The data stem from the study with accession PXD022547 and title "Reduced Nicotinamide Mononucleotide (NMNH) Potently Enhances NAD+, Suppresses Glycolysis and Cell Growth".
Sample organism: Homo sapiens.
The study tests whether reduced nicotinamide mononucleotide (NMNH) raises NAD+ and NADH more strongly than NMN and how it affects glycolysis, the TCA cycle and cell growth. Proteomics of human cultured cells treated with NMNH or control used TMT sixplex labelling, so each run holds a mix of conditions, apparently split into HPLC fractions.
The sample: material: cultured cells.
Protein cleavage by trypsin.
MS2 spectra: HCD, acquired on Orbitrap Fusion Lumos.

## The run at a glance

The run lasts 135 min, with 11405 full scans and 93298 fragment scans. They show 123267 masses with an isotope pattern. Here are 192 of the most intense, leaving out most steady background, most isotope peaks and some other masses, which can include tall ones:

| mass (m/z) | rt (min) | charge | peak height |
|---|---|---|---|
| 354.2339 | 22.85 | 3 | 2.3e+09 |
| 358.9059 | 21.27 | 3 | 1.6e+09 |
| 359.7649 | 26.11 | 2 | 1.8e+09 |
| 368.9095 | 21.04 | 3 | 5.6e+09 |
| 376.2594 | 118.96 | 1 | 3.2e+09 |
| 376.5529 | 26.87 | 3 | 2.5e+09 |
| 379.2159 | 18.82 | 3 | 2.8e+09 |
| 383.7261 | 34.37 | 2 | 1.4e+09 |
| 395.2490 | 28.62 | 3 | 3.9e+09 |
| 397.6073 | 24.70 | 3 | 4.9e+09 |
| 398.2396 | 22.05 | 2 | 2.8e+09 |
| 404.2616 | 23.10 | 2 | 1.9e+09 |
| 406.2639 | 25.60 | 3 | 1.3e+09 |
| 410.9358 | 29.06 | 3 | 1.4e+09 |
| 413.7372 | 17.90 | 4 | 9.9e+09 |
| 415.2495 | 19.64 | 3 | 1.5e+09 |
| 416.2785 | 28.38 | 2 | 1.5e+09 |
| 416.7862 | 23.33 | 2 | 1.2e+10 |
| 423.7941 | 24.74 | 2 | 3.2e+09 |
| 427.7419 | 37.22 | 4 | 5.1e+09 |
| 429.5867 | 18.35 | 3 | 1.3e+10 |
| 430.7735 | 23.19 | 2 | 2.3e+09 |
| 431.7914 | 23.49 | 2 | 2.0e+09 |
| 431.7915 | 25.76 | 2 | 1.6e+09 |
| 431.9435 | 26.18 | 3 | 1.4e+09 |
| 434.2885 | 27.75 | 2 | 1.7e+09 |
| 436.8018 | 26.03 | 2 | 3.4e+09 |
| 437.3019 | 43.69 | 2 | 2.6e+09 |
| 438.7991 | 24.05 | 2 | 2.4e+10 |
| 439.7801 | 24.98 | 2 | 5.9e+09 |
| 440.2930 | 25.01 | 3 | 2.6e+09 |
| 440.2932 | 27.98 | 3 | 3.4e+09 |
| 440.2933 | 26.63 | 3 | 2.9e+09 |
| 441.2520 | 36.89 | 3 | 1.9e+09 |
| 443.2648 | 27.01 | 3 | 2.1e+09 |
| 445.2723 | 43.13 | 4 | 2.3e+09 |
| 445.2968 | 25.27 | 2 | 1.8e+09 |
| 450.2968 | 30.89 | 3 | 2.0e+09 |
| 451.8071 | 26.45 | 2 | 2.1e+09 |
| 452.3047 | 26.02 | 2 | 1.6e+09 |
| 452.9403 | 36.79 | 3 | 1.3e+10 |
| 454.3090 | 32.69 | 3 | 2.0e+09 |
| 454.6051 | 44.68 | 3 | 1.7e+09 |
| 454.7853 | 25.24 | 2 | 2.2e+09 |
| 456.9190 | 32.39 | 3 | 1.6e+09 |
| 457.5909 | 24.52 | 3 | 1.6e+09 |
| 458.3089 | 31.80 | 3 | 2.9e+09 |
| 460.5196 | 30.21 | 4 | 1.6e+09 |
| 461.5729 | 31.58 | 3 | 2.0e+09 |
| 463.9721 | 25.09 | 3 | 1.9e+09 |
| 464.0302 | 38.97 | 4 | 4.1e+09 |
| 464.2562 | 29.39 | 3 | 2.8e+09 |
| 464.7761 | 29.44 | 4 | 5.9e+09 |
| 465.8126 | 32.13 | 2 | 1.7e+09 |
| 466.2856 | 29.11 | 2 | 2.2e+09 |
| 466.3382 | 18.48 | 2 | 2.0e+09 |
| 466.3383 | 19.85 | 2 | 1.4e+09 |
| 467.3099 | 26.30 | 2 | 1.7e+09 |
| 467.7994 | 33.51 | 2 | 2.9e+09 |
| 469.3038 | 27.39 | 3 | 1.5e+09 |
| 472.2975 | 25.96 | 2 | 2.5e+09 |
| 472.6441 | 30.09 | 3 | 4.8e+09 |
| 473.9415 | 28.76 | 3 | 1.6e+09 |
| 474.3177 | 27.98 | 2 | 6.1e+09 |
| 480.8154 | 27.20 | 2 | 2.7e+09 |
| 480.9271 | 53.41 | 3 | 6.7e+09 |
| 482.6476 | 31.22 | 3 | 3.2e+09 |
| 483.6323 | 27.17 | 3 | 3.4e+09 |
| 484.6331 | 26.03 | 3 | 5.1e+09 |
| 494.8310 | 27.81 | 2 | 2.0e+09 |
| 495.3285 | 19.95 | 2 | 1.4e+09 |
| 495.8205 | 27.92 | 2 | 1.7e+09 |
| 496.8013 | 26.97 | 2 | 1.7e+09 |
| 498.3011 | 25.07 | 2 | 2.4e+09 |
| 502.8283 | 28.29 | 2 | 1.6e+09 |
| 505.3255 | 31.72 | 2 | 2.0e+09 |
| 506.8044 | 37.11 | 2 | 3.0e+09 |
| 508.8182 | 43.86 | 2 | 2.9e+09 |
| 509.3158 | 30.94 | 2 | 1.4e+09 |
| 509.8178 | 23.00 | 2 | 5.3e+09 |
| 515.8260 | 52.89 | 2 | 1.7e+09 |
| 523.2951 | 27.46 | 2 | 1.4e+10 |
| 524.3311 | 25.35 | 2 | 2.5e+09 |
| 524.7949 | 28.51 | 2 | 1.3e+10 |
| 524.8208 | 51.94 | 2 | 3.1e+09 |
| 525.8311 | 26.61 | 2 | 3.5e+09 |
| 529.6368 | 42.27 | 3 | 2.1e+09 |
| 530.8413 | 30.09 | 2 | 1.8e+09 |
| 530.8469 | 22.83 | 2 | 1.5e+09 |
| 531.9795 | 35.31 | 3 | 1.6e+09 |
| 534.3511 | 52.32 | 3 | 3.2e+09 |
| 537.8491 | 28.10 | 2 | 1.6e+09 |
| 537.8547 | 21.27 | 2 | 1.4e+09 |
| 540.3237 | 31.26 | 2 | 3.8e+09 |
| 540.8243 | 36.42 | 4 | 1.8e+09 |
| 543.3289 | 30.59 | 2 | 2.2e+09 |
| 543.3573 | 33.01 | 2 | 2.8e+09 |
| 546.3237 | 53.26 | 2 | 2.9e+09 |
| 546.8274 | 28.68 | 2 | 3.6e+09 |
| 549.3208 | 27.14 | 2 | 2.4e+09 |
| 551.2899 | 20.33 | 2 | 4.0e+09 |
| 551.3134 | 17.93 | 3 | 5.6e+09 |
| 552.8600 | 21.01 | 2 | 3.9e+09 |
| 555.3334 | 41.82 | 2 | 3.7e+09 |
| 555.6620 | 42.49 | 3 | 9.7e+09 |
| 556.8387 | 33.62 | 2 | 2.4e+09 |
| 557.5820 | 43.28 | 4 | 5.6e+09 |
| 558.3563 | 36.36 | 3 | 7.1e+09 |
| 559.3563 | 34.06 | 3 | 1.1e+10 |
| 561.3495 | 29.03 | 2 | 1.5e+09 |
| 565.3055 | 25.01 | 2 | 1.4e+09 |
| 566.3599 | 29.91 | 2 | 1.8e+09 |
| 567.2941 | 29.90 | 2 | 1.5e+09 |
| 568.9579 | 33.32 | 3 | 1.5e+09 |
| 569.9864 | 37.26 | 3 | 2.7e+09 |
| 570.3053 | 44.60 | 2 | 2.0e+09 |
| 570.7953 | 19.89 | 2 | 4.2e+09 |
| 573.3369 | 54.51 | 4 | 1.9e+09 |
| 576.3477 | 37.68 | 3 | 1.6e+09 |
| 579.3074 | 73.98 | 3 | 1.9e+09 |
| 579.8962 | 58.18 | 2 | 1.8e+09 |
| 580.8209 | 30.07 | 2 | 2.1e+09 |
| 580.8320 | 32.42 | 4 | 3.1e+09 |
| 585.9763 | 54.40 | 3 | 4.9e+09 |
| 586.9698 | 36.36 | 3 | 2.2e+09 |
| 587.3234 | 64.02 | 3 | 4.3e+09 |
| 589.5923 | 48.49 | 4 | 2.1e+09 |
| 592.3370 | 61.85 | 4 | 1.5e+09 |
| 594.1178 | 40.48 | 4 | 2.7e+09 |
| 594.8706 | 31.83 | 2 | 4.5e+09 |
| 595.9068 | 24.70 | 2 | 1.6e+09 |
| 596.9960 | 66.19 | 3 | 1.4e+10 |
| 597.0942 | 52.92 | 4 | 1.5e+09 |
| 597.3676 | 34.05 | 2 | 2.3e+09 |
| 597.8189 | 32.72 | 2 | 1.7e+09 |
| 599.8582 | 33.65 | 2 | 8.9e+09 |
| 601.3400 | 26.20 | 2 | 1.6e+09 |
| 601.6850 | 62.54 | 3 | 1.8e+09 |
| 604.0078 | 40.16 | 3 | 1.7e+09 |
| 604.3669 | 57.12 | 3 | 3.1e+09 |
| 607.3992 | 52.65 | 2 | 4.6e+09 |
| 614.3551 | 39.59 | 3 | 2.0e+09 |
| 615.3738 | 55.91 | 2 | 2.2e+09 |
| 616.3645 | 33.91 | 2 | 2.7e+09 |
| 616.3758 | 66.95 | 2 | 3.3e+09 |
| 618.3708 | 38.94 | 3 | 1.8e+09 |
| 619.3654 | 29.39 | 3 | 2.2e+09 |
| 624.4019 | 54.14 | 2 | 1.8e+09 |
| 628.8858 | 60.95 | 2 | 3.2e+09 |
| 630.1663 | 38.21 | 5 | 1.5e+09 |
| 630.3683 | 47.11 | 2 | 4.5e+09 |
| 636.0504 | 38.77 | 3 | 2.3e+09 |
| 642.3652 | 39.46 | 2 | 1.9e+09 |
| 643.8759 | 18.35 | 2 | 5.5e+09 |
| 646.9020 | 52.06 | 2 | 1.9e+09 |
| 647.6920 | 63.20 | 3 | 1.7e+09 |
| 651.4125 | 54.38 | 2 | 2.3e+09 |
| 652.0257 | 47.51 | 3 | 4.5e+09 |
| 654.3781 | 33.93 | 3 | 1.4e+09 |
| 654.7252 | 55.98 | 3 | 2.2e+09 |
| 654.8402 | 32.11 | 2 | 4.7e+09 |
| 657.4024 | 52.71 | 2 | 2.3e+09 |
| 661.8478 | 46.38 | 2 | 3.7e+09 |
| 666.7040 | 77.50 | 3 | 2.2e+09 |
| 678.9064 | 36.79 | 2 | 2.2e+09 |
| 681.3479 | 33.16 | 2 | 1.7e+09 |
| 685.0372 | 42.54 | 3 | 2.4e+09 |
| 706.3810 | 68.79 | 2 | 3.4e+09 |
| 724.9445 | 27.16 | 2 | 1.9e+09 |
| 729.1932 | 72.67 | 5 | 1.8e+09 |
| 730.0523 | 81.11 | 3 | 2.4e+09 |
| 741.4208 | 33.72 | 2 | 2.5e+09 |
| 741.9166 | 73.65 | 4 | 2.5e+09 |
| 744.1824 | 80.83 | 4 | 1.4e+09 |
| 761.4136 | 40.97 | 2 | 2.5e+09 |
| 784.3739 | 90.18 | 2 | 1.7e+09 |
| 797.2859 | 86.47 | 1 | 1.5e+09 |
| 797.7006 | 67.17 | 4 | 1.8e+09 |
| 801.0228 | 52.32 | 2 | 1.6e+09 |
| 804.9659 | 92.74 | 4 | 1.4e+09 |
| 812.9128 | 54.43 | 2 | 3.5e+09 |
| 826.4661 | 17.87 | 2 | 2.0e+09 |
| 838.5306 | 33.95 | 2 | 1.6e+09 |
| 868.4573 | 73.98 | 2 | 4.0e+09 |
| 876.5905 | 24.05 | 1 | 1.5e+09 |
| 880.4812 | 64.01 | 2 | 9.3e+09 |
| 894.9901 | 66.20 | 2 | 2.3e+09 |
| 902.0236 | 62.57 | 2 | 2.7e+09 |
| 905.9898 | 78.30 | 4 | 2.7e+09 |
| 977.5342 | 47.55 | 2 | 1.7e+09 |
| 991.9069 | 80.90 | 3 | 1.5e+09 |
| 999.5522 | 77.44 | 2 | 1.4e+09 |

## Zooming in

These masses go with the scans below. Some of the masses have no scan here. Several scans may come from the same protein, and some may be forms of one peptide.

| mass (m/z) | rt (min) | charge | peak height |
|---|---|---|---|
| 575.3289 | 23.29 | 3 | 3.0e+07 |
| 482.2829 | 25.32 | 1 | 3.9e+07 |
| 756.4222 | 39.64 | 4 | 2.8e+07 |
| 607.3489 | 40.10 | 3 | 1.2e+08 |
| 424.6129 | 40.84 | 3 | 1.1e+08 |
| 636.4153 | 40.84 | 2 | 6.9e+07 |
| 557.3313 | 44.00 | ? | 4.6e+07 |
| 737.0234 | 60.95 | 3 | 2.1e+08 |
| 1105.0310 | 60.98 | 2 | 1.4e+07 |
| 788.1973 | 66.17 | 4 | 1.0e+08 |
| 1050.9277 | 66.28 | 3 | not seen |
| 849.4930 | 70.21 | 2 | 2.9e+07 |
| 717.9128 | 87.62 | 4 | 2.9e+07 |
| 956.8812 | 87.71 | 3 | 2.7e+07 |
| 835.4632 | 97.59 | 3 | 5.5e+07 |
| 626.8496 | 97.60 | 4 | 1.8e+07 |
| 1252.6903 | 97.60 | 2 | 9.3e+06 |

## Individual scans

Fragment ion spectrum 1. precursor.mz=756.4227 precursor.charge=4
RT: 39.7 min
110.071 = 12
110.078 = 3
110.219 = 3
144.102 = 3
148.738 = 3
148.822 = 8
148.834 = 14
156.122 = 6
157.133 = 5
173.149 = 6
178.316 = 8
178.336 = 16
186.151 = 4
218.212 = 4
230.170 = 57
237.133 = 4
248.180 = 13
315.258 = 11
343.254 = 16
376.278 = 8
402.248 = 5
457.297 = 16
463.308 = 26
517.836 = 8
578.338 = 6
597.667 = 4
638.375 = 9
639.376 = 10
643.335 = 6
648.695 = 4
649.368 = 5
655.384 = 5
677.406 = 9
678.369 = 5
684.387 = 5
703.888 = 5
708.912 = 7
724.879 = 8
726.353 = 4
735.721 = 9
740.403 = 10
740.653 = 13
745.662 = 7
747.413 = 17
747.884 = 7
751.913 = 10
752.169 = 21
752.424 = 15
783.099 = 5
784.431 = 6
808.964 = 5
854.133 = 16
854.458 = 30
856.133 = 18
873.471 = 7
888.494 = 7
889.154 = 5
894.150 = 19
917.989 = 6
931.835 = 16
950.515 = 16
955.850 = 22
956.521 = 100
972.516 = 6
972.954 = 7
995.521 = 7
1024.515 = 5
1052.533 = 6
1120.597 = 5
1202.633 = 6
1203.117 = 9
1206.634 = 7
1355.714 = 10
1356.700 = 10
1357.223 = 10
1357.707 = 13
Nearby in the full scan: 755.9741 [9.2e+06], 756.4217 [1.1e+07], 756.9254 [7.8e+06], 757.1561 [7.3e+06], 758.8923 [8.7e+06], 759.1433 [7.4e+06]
Likeliest peptide: (tmt)-INPTESTSK(tmt)AEENEK(tmt)VDSK(tmt), high
From: Motile sperm domain-containing protein 2 (MOSPD2, Q8NHP6)
Ions assigned: 230.170 -> intact tag | 315.258 -> a1 | 343.254 -> b1 | 376.278 -> y1 | 457.297 -> b2 | 463.308 -> y2 | 517.836 -> y5 2+ | 578.338 -> y3 | 638.375 -> b4-NH3 | 639.376 -> y7 2+ | 655.384 -> y11 3+ | 677.406 -> y4 | 684.387 -> y12 3+ | 703.888 -> y8 2+ | 708.912 -> b9 2+ | 751.913 -> prec-H2O 4+ | 752.169 -> prec-NH3 4+ | 752.424 -> prec-NH3 4+ isotope | 784.431 -> b5 | 808.964 -> b11 2+ | 854.133 -> b17 3+ | 854.458 -> b6-NH3 | 856.133 -> y17 3+ | 873.471 -> b12 2+ | 894.150 -> y18 3+ | 972.516 -> b7

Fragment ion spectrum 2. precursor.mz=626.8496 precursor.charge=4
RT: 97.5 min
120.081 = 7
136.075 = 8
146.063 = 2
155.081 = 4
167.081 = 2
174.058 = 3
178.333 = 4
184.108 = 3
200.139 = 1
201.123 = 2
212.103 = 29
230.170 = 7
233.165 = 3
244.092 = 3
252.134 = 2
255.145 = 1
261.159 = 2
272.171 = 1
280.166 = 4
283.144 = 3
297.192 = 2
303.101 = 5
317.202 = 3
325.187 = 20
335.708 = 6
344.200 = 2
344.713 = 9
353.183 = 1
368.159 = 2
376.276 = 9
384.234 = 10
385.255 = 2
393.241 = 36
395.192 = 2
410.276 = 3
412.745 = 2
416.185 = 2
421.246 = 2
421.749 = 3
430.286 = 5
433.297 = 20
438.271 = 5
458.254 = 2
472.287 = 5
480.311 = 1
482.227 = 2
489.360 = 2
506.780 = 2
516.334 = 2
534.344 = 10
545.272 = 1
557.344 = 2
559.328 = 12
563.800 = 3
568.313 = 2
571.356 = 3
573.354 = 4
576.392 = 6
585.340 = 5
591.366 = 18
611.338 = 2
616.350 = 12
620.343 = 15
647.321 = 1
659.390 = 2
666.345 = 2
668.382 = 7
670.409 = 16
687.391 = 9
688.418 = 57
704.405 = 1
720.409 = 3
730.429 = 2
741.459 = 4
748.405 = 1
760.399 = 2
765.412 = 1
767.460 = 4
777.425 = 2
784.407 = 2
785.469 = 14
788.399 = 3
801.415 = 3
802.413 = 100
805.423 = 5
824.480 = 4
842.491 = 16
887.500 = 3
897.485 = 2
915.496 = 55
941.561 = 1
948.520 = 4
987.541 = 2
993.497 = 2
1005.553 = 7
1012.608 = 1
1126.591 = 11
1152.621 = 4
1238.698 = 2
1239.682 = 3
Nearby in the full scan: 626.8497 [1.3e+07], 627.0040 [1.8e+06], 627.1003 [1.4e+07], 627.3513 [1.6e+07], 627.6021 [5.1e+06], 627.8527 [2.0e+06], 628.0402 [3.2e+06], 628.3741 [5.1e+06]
Likeliest peptide: (tmt)-SLEGADLPNLLFYGPPGTGK(tmt), high
From: Replication factor C subunit 4 (RFC4, P35249)
Ions assigned: 120.081 -> F immonium | 136.075 -> Y immonium | 155.081 -> internal GP | 184.108 -> internal PN-CO | 212.103 -> internal PN | 230.170 -> intact tag | 233.165 -> internal LF-CO | 244.092 -> internal GAD | 252.134 -> internal GPP | 261.159 -> internal LF | 317.202 -> b1 | 325.187 -> internal LPN | 335.708 -> y5-H2O 2+ | 344.713 -> y5 2+ | 353.183 -> internal PPGT | 368.159 -> internal FYG | 376.276 -> y1 | 384.234 -> y6-H2O 2+ | 393.241 -> y6 2+ | 412.745 -> y7-H2O 2+ | 421.749 -> y7 2+ | 430.286 -> b2 | 433.297 -> y2 | 438.271 -> internal LPNL | 516.334 -> y3-H2O | 534.344 -> y3 | 559.328 -> b3 | 573.354 -> y4-H2O | 585.340 -> internal PNLLF | 591.366 -> y4 | 616.350 -> b4 | 659.390 -> a5 | 670.409 -> y5-H2O | 687.391 -> b5 | 688.418 -> y5 | 748.405 -> internal PNLLFY | 767.460 -> y6-H2O | 784.407 -> b6-H2O | 785.469 -> y6 | 802.413 -> b6 | 824.480 -> y7-H2O | 842.491 -> y7 | 887.500 -> a7 | 897.485 -> b7-H2O | 915.496 -> b7 | 987.541 -> y8-H2O | 1005.553 -> y8 | 1126.591 -> b9 | 1152.621 -> y9 | 1239.682 -> b10

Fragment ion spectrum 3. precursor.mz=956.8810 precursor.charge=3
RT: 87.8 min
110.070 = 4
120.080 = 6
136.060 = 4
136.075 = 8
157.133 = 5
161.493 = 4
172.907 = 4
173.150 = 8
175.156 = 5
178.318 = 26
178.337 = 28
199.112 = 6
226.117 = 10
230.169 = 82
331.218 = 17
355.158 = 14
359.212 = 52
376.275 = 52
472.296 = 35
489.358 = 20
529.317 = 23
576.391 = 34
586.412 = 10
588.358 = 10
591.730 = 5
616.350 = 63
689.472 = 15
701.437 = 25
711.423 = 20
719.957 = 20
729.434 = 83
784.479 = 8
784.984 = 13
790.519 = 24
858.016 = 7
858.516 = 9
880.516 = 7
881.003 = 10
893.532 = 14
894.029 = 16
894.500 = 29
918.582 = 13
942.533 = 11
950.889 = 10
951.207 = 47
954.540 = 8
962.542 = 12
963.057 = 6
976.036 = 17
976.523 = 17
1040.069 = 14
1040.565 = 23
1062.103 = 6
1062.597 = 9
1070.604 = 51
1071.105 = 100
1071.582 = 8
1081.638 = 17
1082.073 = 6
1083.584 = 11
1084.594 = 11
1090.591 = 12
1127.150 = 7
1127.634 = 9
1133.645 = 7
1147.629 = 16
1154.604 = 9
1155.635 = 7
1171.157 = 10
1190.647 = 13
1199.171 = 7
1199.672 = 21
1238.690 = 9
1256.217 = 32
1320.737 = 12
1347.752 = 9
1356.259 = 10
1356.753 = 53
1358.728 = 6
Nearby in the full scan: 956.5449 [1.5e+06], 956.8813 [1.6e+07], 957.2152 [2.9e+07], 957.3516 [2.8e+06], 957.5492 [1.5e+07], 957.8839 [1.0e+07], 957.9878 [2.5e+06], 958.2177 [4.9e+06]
Likeliest peptide: (tmt)-ELGSLPQEAFEK(tmt)YQTLSLK(tmt), high
From: Structural maintenance of chromosomes protein 3 (SMC3, Q9UQE7)
Ions assigned: 120.080 -> F immonium | 136.075 -> Y immonium | 226.117 -> internal PQ | 230.169 -> intact tag | 331.218 -> a1 | 355.158 -> internal PQE | 359.212 -> b1 | 376.275 -> y1 | 472.296 -> b2 | 489.358 -> y2 | 529.317 -> b3 | 576.391 -> y3 | 588.358 -> a4 | 616.350 -> b4 | 689.472 -> y4 | 701.437 -> a5 | 711.423 -> b5-H2O | 719.957 -> y8 2+ | 729.434 -> b5 | 784.479 -> y9 2+ | 784.984 -> y9 2+ isotope | 790.519 -> y5 | 858.016 -> y10 2+ | 858.516 -> y10 2+ isotope | 893.532 -> y11 2+ | 894.029 -> y11 2+ isotope | 894.500 -> b12 2+ | 918.582 -> y6 | 950.889 -> prec-H2O 3+ | 951.207 -> prec-NH3 3+ | 954.540 -> b7 | 976.036 -> b13 2+ | 1040.069 -> b14 2+ | 1040.565 -> b14 2+ isotope | 1062.103 -> y14-NH3 2+ | 1062.597 -> y14-NH3 2+ isotope | 1070.604 -> y14 2+ | 1071.105 -> y14 2+ isotope | 1081.638 -> y7 | 1082.073 -> b15-NH3 2+ | 1083.584 -> b8 | 1084.594 -> b8 isotope | 1090.591 -> b15 2+ | 1127.150 -> y15 2+ | 1154.604 -> b9 | 1190.647 -> b17 2+ | 1199.171 -> y17 2+ | 1238.690 -> b18-NH3 2+

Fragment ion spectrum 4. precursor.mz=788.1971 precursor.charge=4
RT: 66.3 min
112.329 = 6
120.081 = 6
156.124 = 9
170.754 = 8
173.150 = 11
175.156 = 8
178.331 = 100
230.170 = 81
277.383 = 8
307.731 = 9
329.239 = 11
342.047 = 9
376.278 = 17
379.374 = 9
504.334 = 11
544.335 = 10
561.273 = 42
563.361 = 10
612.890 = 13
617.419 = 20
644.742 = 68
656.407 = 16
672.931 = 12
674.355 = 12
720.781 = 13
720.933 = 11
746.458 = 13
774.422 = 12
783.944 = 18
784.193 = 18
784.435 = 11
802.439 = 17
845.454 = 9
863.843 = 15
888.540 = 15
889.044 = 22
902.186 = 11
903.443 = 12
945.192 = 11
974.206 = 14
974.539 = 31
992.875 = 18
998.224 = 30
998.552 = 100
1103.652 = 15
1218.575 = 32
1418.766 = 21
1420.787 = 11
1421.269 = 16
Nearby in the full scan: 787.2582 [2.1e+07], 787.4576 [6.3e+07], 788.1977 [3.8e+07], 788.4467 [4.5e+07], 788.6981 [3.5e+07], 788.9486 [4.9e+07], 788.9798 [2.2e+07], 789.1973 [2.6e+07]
Likeliest peptide: (tmt)-SEDLDNSIDK(tmt)TEAGIK(tmt)ELQK(tmt), high
From: Structural maintenance of chromosomes protein 3 (SMC3, Q9UQE7)
Ions assigned: 230.170 -> intact tag | 376.278 -> y1 | 504.334 -> y2 | 561.273 -> b3 | 617.419 -> y3 | 644.742 -> y11 3+ | 672.931 -> y8 2+ | 674.355 -> b4 | 720.781 -> y13 3+ | 746.458 -> y4 | 783.944 -> prec-NH3 4+ | 784.193 -> prec-NH3 4+ isotope | 863.843 -> y17 3+ | 902.186 -> y18 3+ | 903.443 -> b6 | 945.192 -> y19 3+ | 1218.575 -> b9

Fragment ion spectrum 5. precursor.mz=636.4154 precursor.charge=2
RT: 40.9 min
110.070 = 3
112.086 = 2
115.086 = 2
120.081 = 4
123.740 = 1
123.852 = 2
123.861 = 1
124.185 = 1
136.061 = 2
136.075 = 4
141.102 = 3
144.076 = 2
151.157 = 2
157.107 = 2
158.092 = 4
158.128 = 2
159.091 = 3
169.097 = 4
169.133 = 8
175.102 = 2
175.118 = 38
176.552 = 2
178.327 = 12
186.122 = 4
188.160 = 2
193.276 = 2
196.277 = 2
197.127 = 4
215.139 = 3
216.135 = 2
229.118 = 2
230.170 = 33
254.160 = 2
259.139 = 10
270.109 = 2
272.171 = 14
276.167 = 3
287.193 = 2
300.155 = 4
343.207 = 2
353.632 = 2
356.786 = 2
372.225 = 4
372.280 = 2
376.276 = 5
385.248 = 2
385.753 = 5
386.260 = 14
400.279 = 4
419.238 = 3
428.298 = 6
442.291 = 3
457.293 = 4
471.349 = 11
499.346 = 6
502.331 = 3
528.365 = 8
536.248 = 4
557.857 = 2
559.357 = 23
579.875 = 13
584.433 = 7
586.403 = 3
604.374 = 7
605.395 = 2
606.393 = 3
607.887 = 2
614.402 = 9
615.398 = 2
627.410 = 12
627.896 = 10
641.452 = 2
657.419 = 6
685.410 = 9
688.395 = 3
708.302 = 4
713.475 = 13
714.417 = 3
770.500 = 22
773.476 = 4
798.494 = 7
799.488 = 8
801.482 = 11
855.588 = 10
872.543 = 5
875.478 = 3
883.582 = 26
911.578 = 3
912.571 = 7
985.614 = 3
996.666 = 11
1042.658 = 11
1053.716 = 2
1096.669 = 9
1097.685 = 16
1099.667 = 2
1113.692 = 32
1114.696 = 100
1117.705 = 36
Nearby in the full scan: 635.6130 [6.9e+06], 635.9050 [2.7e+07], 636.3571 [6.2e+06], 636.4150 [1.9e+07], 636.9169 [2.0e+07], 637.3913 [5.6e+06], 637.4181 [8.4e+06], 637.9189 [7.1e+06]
Likeliest peptide: IK(tmt)LEGIITR, high
From: Structural maintenance of chromosomes protein 3 (SMC3, Q9UQE7)
Ions assigned: 112.086 -> R-NH3 immonium | 157.107 -> y1-H2O | 158.092 -> y1-NH3 | 175.118 -> y1 | 230.170 -> intact tag | 259.139 -> y2-NH3 | 276.167 -> y2 | 300.155 -> internal LEG | 372.225 -> y3-NH3 | 385.753 -> b5 2+ | 442.291 -> b6 2+ | 471.349 -> b2 | 502.331 -> y4 | 559.357 -> y5 | 579.875 -> y8 2+ | 584.433 -> b3 | 627.410 -> prec-H2O 2+ | 688.395 -> y6 | 713.475 -> b4 | 770.500 -> b5 | 801.482 -> y7 | 855.588 -> a6 | 883.582 -> b6 | 996.666 -> b7

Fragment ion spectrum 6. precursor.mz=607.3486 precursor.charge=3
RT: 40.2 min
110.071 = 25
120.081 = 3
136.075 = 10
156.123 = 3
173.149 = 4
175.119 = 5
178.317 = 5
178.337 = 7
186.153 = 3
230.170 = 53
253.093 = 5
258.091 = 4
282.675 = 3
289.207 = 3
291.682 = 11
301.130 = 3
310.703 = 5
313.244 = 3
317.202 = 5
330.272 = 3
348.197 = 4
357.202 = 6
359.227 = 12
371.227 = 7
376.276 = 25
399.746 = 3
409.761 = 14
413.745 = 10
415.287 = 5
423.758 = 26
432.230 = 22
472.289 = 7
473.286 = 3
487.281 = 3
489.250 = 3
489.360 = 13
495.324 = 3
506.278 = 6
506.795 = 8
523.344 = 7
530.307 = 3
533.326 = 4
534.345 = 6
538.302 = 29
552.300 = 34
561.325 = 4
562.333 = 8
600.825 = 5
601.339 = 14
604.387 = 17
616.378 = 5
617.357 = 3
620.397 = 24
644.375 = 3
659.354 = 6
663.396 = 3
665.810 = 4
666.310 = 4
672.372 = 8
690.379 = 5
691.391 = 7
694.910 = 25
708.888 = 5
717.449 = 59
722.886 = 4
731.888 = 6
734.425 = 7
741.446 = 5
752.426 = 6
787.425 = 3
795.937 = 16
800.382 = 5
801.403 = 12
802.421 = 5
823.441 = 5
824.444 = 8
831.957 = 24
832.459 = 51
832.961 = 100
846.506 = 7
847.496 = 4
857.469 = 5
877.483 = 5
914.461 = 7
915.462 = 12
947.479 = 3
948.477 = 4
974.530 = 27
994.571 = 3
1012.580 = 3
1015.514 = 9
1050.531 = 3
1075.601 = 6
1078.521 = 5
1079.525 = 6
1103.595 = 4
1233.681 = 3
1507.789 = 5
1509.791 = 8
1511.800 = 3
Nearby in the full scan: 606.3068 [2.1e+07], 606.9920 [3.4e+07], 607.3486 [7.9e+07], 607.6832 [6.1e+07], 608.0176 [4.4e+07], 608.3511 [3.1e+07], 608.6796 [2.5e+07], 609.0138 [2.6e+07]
Likeliest peptide: (tmt)-SDGK(tmt)PC(cam)PPFK(tmt), high
From: Replication factor C subunit 4 (RFC4, P35249)
Ions assigned: 120.081 -> F immonium | 230.170 -> intact tag | 289.207 -> a1 | 310.703 -> y3 2+ | 317.202 -> b1 | 359.227 -> y4 2+ | 376.276 -> y1 | 423.758 -> b4 2+ | 432.230 -> b2 | 472.289 -> b5 2+ | 489.250 -> b3 | 523.344 -> y2 | 552.300 -> b6 2+ | 600.825 -> b7 2+ | 601.339 -> prec-H2O 3+ | 620.397 -> y3 | 672.372 -> internal GK(tmt)PC(cam) | 694.910 -> y8 2+ | 717.449 -> y4 | 722.886 -> b9 2+ | 752.426 -> y9 2+ | 846.506 -> b4 | 877.483 -> y5 | 974.530 -> y6 | 1075.601 -> a6 | 1103.595 -> b6

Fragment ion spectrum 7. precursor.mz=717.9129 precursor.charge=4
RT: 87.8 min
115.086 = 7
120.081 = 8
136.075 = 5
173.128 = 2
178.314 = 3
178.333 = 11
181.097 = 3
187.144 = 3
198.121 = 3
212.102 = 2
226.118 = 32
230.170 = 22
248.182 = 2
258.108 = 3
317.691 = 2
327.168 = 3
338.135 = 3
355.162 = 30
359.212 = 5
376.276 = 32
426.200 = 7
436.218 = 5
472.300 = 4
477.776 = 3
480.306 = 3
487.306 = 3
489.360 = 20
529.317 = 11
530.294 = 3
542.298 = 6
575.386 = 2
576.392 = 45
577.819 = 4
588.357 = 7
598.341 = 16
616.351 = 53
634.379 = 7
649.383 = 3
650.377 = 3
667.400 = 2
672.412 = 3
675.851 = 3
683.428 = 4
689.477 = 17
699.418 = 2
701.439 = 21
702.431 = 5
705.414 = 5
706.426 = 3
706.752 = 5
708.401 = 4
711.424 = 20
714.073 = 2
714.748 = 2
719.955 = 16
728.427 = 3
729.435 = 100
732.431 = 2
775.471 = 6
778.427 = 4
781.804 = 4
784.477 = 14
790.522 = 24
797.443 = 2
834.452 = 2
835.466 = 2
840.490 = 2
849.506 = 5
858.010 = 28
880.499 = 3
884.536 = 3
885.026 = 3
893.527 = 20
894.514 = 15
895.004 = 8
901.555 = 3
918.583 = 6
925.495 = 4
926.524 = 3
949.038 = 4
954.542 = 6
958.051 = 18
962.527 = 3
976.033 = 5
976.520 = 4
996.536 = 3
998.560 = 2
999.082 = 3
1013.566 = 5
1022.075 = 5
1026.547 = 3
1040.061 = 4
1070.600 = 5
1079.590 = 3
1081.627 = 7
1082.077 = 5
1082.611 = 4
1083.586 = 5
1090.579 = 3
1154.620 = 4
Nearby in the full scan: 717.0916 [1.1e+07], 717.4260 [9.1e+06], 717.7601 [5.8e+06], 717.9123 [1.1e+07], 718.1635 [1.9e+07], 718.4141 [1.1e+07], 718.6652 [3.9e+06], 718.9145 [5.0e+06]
Same neutral mass as scan 3, at another charge and at about the same time. The peaks in common include that scan's y4, y5, y6, y8 2+, y9 2+, y10 2+, y11 2+ and y14 2+.
Likeliest peptide: (tmt)-ELGSLPQEAFEK(tmt)YQTLSLK(tmt), high
From: Structural maintenance of chromosomes protein 3 (SMC3, Q9UQE7)
Ions assigned: 120.081 -> F immonium | 136.075 -> Y immonium | 226.118 -> internal PQ | 230.170 -> intact tag | 258.108 -> internal QE | 355.162 -> internal PQE | 359.212 -> b1 | 376.276 -> y1 | 426.200 -> internal PQEA | 472.300 -> b2 | 480.306 -> y8 3+ | 487.306 -> internal EK(tmt) | 489.360 -> y2 | 529.317 -> b3 | 576.392 -> y3 | 588.357 -> a4 | 598.341 -> b4-H2O | 616.351 -> b4 | 634.379 -> internal FEK(tmt) | 649.383 -> internal K(tmt)YQ | 689.477 -> y4 | 701.439 -> a5 | 705.414 -> internal AFEK(tmt) | 711.424 -> b5-H2O | 714.073 -> y14 3+ | 719.955 -> y8 2+ | 729.435 -> b5 | 775.471 -> y9-H2O 2+ | 778.427 -> internal EK(tmt)YQ | 784.477 -> y9 2+ | 790.522 -> y5 | 797.443 -> internal FEK(tmt)Y | 849.506 -> y10-NH3 2+ | 858.010 -> y10 2+ | 885.026 -> y11-NH3 2+ | 893.527 -> y11 2+ | 901.555 -> y6-NH3 | 918.583 -> y6 | 949.038 -> y12-H2O 2+ | 954.542 -> b7 | 958.051 -> y12 2+ | 976.033 -> b13 2+ | 1013.566 -> y13-NH3 2+ | 1022.075 -> y13 2+ | 1040.061 -> b14 2+ | 1070.600 -> y14 2+ | 1082.077 -> b15-NH3 2+ | 1083.586 -> b8 | 1090.579 -> b15 2+ | 1154.620 -> b9

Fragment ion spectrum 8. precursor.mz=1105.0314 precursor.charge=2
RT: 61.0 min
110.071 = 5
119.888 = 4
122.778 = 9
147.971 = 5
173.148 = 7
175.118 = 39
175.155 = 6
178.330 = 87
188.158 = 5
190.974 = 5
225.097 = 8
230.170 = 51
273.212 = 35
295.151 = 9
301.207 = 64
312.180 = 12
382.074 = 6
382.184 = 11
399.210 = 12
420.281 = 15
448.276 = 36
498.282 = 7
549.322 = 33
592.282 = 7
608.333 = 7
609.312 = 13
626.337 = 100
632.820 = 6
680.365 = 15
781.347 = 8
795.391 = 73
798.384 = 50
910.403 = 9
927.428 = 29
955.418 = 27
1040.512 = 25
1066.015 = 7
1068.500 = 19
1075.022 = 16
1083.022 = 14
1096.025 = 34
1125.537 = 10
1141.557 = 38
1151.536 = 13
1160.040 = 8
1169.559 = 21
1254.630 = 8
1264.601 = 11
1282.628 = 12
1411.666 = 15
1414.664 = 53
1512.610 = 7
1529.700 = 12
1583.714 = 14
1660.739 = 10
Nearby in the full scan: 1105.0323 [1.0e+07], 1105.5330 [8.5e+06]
Likeliest peptide: (tmt)-AFTMDC(cam)ITLEGDQVSHR, high
From: Structural maintenance of chromosomes protein 3 (SMC3, Q9UQE7)
Ions assigned: 110.071 -> H immonium | 175.118 -> y1 | 225.097 -> internal SH | 230.170 -> intact tag | 273.212 -> a1 | 295.151 -> y2-NH3 | 301.207 -> b1 | 312.180 -> y2 | 382.184 -> y3-NH3 | 399.210 -> y3 | 420.281 -> a2 | 448.276 -> b2 | 498.282 -> y4 | 549.322 -> b3 | 608.333 -> y5-H2O | 609.312 -> y5-NH3 | 626.337 -> y5 | 680.365 -> b4 | 795.391 -> b5 | 798.384 -> y7 | 910.403 -> y8-NH3 | 927.428 -> y8 | 955.418 -> b6 | 1040.512 -> y9 | 1068.500 -> b7 | 1096.025 -> prec-H2O 2+ | 1141.557 -> y10 | 1151.536 -> b8-H2O | 1169.559 -> b8 | 1254.630 -> y11 | 1282.628 -> b9 | 1411.666 -> b10 | 1414.664 -> y12 | 1529.700 -> y13 | 1583.714 -> b12 | 1660.739 -> y14

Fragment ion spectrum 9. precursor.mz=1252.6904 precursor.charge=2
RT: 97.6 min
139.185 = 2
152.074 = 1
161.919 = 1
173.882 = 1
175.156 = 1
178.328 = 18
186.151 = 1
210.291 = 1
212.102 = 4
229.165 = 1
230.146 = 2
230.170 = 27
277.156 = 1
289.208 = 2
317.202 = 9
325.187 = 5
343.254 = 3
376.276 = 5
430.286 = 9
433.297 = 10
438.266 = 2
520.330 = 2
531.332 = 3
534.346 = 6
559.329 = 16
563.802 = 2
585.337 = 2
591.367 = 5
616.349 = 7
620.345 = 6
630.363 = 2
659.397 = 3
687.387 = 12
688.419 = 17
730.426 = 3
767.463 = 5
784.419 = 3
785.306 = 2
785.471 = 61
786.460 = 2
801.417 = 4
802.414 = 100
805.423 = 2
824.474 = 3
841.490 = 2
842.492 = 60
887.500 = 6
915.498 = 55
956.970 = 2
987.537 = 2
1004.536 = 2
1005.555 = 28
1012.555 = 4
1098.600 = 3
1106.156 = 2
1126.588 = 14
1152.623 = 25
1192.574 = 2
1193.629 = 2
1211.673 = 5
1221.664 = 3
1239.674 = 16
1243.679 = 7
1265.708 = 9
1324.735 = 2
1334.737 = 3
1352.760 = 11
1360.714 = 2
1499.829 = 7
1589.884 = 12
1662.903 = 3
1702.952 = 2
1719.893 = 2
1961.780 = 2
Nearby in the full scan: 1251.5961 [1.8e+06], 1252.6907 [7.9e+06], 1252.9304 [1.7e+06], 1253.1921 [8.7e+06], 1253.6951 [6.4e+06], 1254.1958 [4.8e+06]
The same neutral mass as scan 2, in a different charge state and at about the same time. The peaks in common include scan 2's y2, y3, y4, y5, y6, y7, y8 and y9.
Likeliest peptide: (tmt)-SLEGADLPNLLFYGPPGTGK(tmt), high
From: Replication factor C subunit 4 (RFC4, P35249)
Ions assigned: 212.102 -> internal PN | 230.170 -> intact tag | 289.208 -> a1 | 317.202 -> b1 | 325.187 -> internal LPN | 376.276 -> y1 | 430.286 -> b2 | 433.297 -> y2 | 531.332 -> a3 | 534.346 -> y3 | 559.329 -> b3 | 585.337 -> internal PNLLF | 591.367 -> y4 | 616.349 -> b4 | 687.387 -> b5 | 688.419 -> y5 | 767.463 -> y6-H2O | 785.471 -> y6 | 802.414 -> b6 | 824.474 -> y7-H2O | 842.492 -> y7 | 887.500 -> a7 | 915.498 -> b7 | 987.537 -> y8-H2O | 1005.555 -> y8 | 1012.555 -> b8 | 1098.600 -> a9 | 1126.588 -> b9 | 1152.623 -> y9 | 1221.664 -> b10-H2O | 1239.674 -> b10 | 1243.679 -> prec-H2O 2+ | 1265.708 -> y10 | 1352.760 -> b11 | 1499.829 -> b12 | 1589.884 -> y13 | 1662.903 -> b13

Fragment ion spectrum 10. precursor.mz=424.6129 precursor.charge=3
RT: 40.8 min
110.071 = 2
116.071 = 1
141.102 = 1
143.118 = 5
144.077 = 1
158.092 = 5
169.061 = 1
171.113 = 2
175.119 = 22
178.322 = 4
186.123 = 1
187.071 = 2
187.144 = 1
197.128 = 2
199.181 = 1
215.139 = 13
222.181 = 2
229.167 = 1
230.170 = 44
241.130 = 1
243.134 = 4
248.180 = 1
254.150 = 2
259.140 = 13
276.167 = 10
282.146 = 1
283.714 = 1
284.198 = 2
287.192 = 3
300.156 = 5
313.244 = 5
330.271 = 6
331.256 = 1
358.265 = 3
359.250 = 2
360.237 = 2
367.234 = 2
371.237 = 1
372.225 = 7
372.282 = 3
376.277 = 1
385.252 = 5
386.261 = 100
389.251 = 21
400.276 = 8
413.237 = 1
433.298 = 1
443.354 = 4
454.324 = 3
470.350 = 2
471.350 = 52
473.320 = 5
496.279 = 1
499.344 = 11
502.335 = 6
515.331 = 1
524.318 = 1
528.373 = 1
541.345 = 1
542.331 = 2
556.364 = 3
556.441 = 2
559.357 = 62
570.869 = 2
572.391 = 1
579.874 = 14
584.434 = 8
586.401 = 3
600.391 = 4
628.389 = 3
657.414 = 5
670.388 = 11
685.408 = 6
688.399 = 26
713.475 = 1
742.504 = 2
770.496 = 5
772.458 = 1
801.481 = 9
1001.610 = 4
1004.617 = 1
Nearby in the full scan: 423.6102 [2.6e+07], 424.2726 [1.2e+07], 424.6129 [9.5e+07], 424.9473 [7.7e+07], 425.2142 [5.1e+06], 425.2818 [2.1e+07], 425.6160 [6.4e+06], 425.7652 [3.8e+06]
The same neutral mass as scan 5, in a different charge state and at about the same time. Shared peaks include scan 5's b5, y1, y2, y4, y5, y6, y7 and y8 2+.
Likeliest peptide: IK(tmt)LEGIITR, high
From: Structural maintenance of chromosomes protein 3 (SMC3, Q9UQE7)
Ions assigned: 143.118 -> internal GI-CO | 158.092 -> y1-NH3 | 169.061 -> internal EG-H2O | 171.113 -> internal GI | 175.119 -> y1 | 186.123 -> y3-H2O 2+ | 187.071 -> internal EG | 187.144 -> internal IT-CO | 197.128 -> internal IT-H2O | 215.139 -> internal IT | 230.170 -> intact tag | 243.134 -> internal LE | 259.140 -> y2-NH3 | 276.167 -> y2 | 282.146 -> internal LEG-H2O | 283.714 -> b3-H2O 2+ | 284.198 -> internal GII | 300.156 -> internal LEG | 371.237 -> y3-H2O | 372.225 -> y3-NH3 | 389.251 -> y3 | 413.237 -> internal LEGI | 443.354 -> a2 | 454.324 -> b2-NH3 | 471.350 -> b2 | 502.335 -> y4 | 541.345 -> y5-H2O | 542.331 -> y5-NH3 | 556.441 -> a3 | 559.357 -> y5 | 570.869 -> y8-H2O 2+ | 579.874 -> y8 2+ | 584.434 -> b3 | 600.391 -> internal K(tmt)LE | 657.414 -> internal K(tmt)LEG | 670.388 -> y6-H2O | 688.399 -> y6 | 713.475 -> b4 | 742.504 -> a5 | 770.496 -> b5 | 801.481 -> y7

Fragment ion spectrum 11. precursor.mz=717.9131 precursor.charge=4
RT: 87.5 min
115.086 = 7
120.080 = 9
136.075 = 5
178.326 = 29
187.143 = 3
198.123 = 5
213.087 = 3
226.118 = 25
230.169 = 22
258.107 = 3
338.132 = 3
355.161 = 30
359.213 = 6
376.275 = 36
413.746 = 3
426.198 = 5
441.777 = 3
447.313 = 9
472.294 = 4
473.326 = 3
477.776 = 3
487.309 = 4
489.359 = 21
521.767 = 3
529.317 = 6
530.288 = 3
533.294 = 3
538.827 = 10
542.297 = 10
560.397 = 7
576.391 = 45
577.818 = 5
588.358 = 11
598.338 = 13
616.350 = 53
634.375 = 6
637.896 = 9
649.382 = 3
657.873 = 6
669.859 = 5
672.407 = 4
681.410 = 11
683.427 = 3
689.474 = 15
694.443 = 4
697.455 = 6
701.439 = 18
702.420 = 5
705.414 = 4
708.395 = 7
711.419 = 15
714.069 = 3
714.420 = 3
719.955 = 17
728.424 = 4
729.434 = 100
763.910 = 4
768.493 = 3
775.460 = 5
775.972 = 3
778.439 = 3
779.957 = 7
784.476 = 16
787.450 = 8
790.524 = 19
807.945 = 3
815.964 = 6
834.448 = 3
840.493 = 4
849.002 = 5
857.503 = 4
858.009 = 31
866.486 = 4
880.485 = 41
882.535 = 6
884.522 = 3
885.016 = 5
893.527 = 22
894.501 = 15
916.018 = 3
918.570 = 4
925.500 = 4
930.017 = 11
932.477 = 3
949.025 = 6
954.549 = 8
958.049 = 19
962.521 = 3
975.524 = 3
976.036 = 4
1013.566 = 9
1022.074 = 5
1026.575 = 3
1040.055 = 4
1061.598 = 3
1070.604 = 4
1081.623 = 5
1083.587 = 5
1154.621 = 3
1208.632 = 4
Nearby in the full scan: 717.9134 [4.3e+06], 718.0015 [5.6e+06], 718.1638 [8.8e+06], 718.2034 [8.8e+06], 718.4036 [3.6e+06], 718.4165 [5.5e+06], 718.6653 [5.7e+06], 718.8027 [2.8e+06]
Same precursor as scan 7 and at about the same time. Recurring here: that scan's y8 2+, y9 2+, y10 2+, y11 2+, y12 2+, y13 2+, y14 2+ and y14 3+.
Likeliest peptide: (tmt)-ELGSLPQEAFEK(tmt)YQTLSLK(tmt), high
From: Structural maintenance of chromosomes protein 3 (SMC3, Q9UQE7)
Ions assigned: 120.080 -> F immonium | 136.075 -> Y immonium | 198.123 -> internal PQ-CO | 226.118 -> internal PQ | 230.169 -> intact tag | 258.107 -> internal QE | 355.161 -> internal PQE | 359.213 -> b1 | 376.275 -> y1 | 426.198 -> internal PQEA | 472.294 -> b2 | 487.309 -> internal EK(tmt) | 489.359 -> y2 | 529.317 -> b3 | 576.391 -> y3 | 588.358 -> a4 | 598.338 -> b4-H2O | 616.350 -> b4 | 634.375 -> internal FEK(tmt) | 649.382 -> internal K(tmt)YQ | 689.474 -> y4 | 701.439 -> a5 | 705.414 -> internal AFEK(tmt) | 711.419 -> b5-H2O | 714.069 -> y14 3+ | 719.955 -> y8 2+ | 729.434 -> b5 | 784.476 -> y9 2+ | 790.524 -> y5 | 849.002 -> y10-H2O 2+ | 858.009 -> y10 2+ | 884.522 -> y11-H2O 2+ | 885.016 -> y11-NH3 2+ | 893.527 -> y11 2+ | 894.501 -> b12 2+ | 954.549 -> b7 | 958.049 -> y12 2+ | 976.036 -> b13 2+ | 1013.566 -> y13-NH3 2+ | 1022.074 -> y13 2+ | 1040.055 -> b14 2+ | 1061.598 -> y14-H2O 2+ | 1070.604 -> y14 2+ | 1083.587 -> b8 | 1154.621 -> b9

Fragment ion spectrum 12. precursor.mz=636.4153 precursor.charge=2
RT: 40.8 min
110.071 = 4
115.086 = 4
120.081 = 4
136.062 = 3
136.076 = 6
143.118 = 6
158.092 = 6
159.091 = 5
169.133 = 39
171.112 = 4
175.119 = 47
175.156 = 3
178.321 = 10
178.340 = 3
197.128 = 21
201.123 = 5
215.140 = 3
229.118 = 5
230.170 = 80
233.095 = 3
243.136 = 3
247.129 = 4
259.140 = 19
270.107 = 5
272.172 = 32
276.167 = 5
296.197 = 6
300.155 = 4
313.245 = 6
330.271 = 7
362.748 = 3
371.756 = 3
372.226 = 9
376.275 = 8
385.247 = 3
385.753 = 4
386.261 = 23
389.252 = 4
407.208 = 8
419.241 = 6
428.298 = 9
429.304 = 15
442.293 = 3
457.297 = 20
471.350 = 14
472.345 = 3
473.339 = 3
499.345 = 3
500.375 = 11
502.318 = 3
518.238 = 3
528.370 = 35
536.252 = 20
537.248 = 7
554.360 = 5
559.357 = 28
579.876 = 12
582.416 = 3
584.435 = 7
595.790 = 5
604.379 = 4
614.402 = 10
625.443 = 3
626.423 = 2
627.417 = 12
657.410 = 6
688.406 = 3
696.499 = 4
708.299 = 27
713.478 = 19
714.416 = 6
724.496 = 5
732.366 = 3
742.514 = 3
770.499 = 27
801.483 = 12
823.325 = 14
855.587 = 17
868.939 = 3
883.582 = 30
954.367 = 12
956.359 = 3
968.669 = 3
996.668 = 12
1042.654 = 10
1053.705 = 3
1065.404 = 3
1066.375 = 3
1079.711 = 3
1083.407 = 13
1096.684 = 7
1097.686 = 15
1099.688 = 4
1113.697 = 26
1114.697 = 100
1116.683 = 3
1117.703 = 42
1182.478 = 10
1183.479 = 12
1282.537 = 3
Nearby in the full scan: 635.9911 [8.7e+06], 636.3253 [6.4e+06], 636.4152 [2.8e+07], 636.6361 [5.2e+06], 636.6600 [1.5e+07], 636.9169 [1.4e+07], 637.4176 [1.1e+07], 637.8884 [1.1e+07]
Same precursor as scan 5 and at about the same time. The peaks in common include scan 5's b6 2+, b7, y1, y2, y5, y6, y7 and y8 2+.
Likeliest peptide: IK(tmt)LEGIITR, high
From: Structural maintenance of chromosomes protein 3 (SMC3, Q9UQE7)
Ions assigned: 158.092 -> y1-NH3 | 175.119 -> y1 | 230.170 -> intact tag | 259.140 -> y2-NH3 | 276.167 -> y2 | 300.155 -> internal LEG | 372.226 -> y3-NH3 | 385.247 -> internal GIIT | 385.753 -> b5 2+ | 389.252 -> y3 | 442.293 -> b6 2+ | 471.350 -> b2 | 559.357 -> y5 | 579.876 -> y8 2+ | 584.435 -> b3 | 627.417 -> prec-H2O 2+ | 657.410 -> internal K(tmt)LEG | 688.406 -> y6 | 713.478 -> b4 | 770.499 -> b5 | 801.483 -> y7 | 855.587 -> a6 | 883.582 -> b6 | 968.669 -> a7 | 996.668 -> b7 | 1079.711 -> b8-H2O

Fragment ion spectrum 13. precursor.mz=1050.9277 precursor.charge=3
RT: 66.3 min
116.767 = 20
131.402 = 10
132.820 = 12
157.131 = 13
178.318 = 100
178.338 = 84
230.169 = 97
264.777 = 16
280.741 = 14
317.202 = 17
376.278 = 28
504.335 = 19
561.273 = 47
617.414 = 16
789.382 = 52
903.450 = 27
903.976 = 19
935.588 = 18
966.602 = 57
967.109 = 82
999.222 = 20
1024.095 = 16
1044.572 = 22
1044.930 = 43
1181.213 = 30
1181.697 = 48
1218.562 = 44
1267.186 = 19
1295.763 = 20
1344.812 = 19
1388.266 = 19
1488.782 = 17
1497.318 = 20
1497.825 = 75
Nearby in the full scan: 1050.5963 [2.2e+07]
Likeliest peptide: (tmt)-SEDLDNSIDK(tmt)TEAGIK(tmt)ELQK(tmt) picked at isotope +1, fairly high
From: Structural maintenance of chromosomes protein 3 (SMC3, Q9UQE7)
Ions assigned: 230.169 -> intact tag | 317.202 -> b1 | 376.278 -> y1 | 504.335 -> y2 | 561.273 -> b3 | 617.414 -> y3 | 789.382 -> b5 | 903.450 -> b12 2+ | 966.602 -> y11 2+ | 967.109 -> y11 2+ isotope | 1044.572 -> prec-H2O 3+ | 1044.930 -> prec-NH3 3+ | 1181.213 -> y15 2+ | 1218.562 -> b9 | 1267.186 -> b17 2+

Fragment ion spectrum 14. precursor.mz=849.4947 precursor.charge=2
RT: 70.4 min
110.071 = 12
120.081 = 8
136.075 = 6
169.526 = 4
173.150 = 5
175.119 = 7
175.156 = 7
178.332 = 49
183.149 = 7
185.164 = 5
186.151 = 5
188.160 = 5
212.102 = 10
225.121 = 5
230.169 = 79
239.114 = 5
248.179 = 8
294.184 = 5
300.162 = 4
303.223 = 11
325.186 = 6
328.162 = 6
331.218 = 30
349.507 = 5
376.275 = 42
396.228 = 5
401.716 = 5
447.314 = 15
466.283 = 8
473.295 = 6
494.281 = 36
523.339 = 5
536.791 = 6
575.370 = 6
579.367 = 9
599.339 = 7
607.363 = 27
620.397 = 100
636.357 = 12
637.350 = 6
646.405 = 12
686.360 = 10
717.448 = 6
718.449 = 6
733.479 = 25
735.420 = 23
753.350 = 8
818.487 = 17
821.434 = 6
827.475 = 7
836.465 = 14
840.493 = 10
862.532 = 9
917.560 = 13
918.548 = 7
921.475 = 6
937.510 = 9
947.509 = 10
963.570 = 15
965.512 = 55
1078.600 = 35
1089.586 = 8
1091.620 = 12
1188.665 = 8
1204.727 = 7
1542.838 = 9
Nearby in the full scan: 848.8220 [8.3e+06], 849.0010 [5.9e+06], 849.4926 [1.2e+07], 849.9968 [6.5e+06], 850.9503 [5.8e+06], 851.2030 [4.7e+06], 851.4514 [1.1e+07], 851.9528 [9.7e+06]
Likeliest peptide: (tmt)-TYIQTELPFK(tmt), high
From: Protein Wiz (WIZ, O95785)
Ions assigned: 120.081 -> F immonium | 136.075 -> Y immonium | 230.169 -> intact tag | 303.223 -> a1 | 331.218 -> b1 | 376.275 -> y1 | 466.283 -> a2 | 494.281 -> b2 | 523.339 -> y2 | 579.367 -> a3 | 607.363 -> b3 | 620.397 -> y3 | 733.479 -> y4 | 735.420 -> b4 | 836.465 -> b5 | 840.493 -> prec-H2O 2+ | 862.532 -> y5 | 947.509 -> b6-H2O | 963.570 -> y6 | 965.512 -> b6 | 1078.600 -> b7 | 1091.620 -> y7 | 1204.727 -> y8

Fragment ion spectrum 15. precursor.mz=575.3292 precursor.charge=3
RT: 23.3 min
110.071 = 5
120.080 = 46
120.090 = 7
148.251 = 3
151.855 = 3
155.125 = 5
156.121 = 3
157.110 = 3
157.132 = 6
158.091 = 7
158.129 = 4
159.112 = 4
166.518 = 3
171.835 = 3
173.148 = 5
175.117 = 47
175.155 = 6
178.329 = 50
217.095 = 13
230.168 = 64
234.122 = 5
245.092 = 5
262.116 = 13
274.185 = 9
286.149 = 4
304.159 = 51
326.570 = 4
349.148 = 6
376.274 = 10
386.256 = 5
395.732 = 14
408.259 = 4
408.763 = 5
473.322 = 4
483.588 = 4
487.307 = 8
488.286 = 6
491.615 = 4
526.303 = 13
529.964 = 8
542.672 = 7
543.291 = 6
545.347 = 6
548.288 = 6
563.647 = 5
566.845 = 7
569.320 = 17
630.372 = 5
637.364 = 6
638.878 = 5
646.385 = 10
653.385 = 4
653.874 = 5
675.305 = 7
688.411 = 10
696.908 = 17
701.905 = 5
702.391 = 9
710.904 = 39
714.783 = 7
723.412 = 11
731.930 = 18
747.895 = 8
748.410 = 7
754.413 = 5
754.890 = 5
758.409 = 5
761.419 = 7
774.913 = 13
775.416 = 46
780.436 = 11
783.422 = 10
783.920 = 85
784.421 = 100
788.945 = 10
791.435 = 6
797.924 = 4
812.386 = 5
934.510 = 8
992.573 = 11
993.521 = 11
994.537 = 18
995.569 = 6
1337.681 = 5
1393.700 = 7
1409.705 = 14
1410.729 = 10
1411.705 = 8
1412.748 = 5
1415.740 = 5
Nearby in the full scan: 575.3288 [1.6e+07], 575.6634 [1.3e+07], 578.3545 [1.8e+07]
Likeliest peptide: FNSVK(tmt)EK(tmt)EER, high
From: Structural maintenance of chromosomes protein 3 (SMC3, Q9UQE7)
Ions assigned: 120.080 -> F immonium | 158.091 -> y1-NH3 | 175.117 -> y1 | 230.168 -> intact tag | 234.122 -> a2 | 245.092 -> b2-NH3 | 262.116 -> b2 | 286.149 -> y2-H2O | 304.159 -> y2 | 349.148 -> b3 | 395.732 -> y4 2+ | 488.286 -> y8 3+ | 526.303 -> y9 3+ | 569.320 -> prec-H2O 3+ | 638.878 -> y6 2+ | 646.385 -> b7 2+ | 688.411 -> y7 2+ | 701.905 -> b8-H2O 2+ | 702.391 -> b8-NH3 2+ | 710.904 -> b8 2+ | 723.412 -> y8-NH3 2+ | 731.930 -> y8 2+ | 780.436 -> y9-NH3 2+ | 788.945 -> y9 2+ | 934.510 -> b6

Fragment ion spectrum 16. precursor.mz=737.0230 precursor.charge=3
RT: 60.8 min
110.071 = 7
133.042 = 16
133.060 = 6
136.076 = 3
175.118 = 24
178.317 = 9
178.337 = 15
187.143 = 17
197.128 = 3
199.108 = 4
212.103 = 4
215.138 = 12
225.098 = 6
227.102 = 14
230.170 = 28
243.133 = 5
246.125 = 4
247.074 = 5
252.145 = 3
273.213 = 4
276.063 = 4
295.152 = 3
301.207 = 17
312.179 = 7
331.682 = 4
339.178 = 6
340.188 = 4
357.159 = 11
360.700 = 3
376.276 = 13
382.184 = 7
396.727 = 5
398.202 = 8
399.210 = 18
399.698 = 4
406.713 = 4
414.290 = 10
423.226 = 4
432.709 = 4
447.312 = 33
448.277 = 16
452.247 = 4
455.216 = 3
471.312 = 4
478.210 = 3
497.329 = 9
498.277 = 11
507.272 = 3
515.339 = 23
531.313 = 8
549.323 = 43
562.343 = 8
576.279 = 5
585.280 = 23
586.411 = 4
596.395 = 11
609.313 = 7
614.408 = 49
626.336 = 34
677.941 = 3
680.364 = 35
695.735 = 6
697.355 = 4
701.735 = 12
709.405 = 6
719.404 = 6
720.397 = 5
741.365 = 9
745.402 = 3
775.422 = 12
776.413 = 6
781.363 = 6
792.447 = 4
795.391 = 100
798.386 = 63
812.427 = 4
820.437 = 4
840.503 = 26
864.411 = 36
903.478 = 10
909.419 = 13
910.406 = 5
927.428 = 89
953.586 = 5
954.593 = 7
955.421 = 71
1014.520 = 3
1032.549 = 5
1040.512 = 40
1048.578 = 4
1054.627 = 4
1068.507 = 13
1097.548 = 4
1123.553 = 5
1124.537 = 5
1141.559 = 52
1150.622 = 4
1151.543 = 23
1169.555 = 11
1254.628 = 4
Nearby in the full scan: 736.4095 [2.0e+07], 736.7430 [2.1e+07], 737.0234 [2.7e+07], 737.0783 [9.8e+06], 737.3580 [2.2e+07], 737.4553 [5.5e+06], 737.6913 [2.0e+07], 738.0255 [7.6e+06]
The same neutral mass as scan 8, in a different charge state and at about the same time. Recurring here: that scan's y2, y3, y4, y5, y7, y8, y9 and y10.
Likeliest peptide: (tmt)-AFTMDC(cam)ITLEGDQVSHR, high
From: Structural maintenance of chromosomes protein 3 (SMC3, Q9UQE7)
Ions assigned: 110.071 -> H immonium | 133.042 -> C(cam) immonium | 175.118 -> y1 | 187.143 -> internal IT-CO | 197.128 -> internal IT-H2O | 215.138 -> internal IT | 225.098 -> internal SH | 230.170 -> intact tag | 243.133 -> internal LE | 247.074 -> internal MD | 273.213 -> a1 | 276.063 -> internal DC(cam) | 295.152 -> y2-NH3 | 301.207 -> b1 | 312.179 -> y2 | 382.184 -> y3-NH3 | 399.210 -> y3 | 399.698 -> y7 2+ | 448.277 -> b2 | 455.216 -> y8-H2O 2+ | 498.277 -> y4 | 531.313 -> b3-H2O | 549.323 -> b3 | 609.313 -> y5-NH3 | 626.336 -> y5 | 680.364 -> b4 | 741.365 -> y6 | 781.363 -> y7-NH3 | 795.391 -> b5 | 798.386 -> y7 | 909.419 -> y8-H2O | 910.406 -> y8-NH3 | 927.428 -> y8 | 955.421 -> b6 | 1040.512 -> y9 | 1068.507 -> b7 | 1123.553 -> y10-H2O | 1124.537 -> y10-NH3 | 1141.559 -> y10 | 1151.543 -> b8-H2O | 1169.555 -> b8

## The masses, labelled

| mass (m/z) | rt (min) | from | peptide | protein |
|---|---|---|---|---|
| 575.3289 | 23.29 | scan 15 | FNSVK(tmt)EK(tmt)EER | SMC3 |
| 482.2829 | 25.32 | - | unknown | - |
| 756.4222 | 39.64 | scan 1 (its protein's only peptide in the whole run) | (tmt)-INPTESTSK(tmt)AEENEK(tmt)VDSK(tmt) | MOSPD2 (rests on one peptide) |
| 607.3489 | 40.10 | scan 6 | (tmt)-SDGK(tmt)PC(cam)PPFK(tmt) | RFC4 |
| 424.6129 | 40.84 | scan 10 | IK(tmt)LEGIITR | SMC3 |
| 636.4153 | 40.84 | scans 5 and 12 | IK(tmt)LEGIITR | SMC3 |
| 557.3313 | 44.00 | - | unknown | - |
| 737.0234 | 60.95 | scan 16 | (tmt)-AFTMDC(cam)ITLEGDQVSHR | SMC3 |
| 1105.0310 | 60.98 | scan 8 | (tmt)-AFTMDC(cam)ITLEGDQVSHR | SMC3 |
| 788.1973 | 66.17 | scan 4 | (tmt)-SEDLDNSIDK(tmt)TEAGIK(tmt)ELQK(tmt) | SMC3 |
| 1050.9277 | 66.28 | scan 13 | (tmt)-SEDLDNSIDK(tmt)TEAGIK(tmt)ELQK(tmt) picked at isotope +1 | SMC3 |
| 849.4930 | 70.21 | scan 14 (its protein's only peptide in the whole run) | (tmt)-TYIQTELPFK(tmt) | WIZ (rests on one peptide) |
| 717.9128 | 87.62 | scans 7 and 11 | (tmt)-ELGSLPQEAFEK(tmt)YQTLSLK(tmt) | SMC3 |
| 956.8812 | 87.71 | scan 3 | (tmt)-ELGSLPQEAFEK(tmt)YQTLSLK(tmt) | SMC3 |
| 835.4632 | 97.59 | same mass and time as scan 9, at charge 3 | (tmt)-SLEGADLPNLLFYGPPGTGK(tmt) | RFC4 |
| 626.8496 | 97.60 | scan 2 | (tmt)-SLEGADLPNLLFYGPPGTGK(tmt) | RFC4 |
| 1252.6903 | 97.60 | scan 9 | (tmt)-SLEGADLPNLLFYGPPGTGK(tmt) | RFC4 |

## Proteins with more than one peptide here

- Scans 2, 6 and 9: 2 peptides of Replication factor C subunit 4 (RFC4, P35249). These scans cover residues 65-84 and 136-145 of its 363 residues.
- Scans 3, 4, 5, 7, 8, 10, 11, 12, 13, 15 and 16: 5 peptides of Structural maintenance of chromosomes protein 3 (SMC3, Q9UQE7). These scans cover residues 351-360, 645-661, 819-827, 880-899 and 945-963 of its 1217 residues.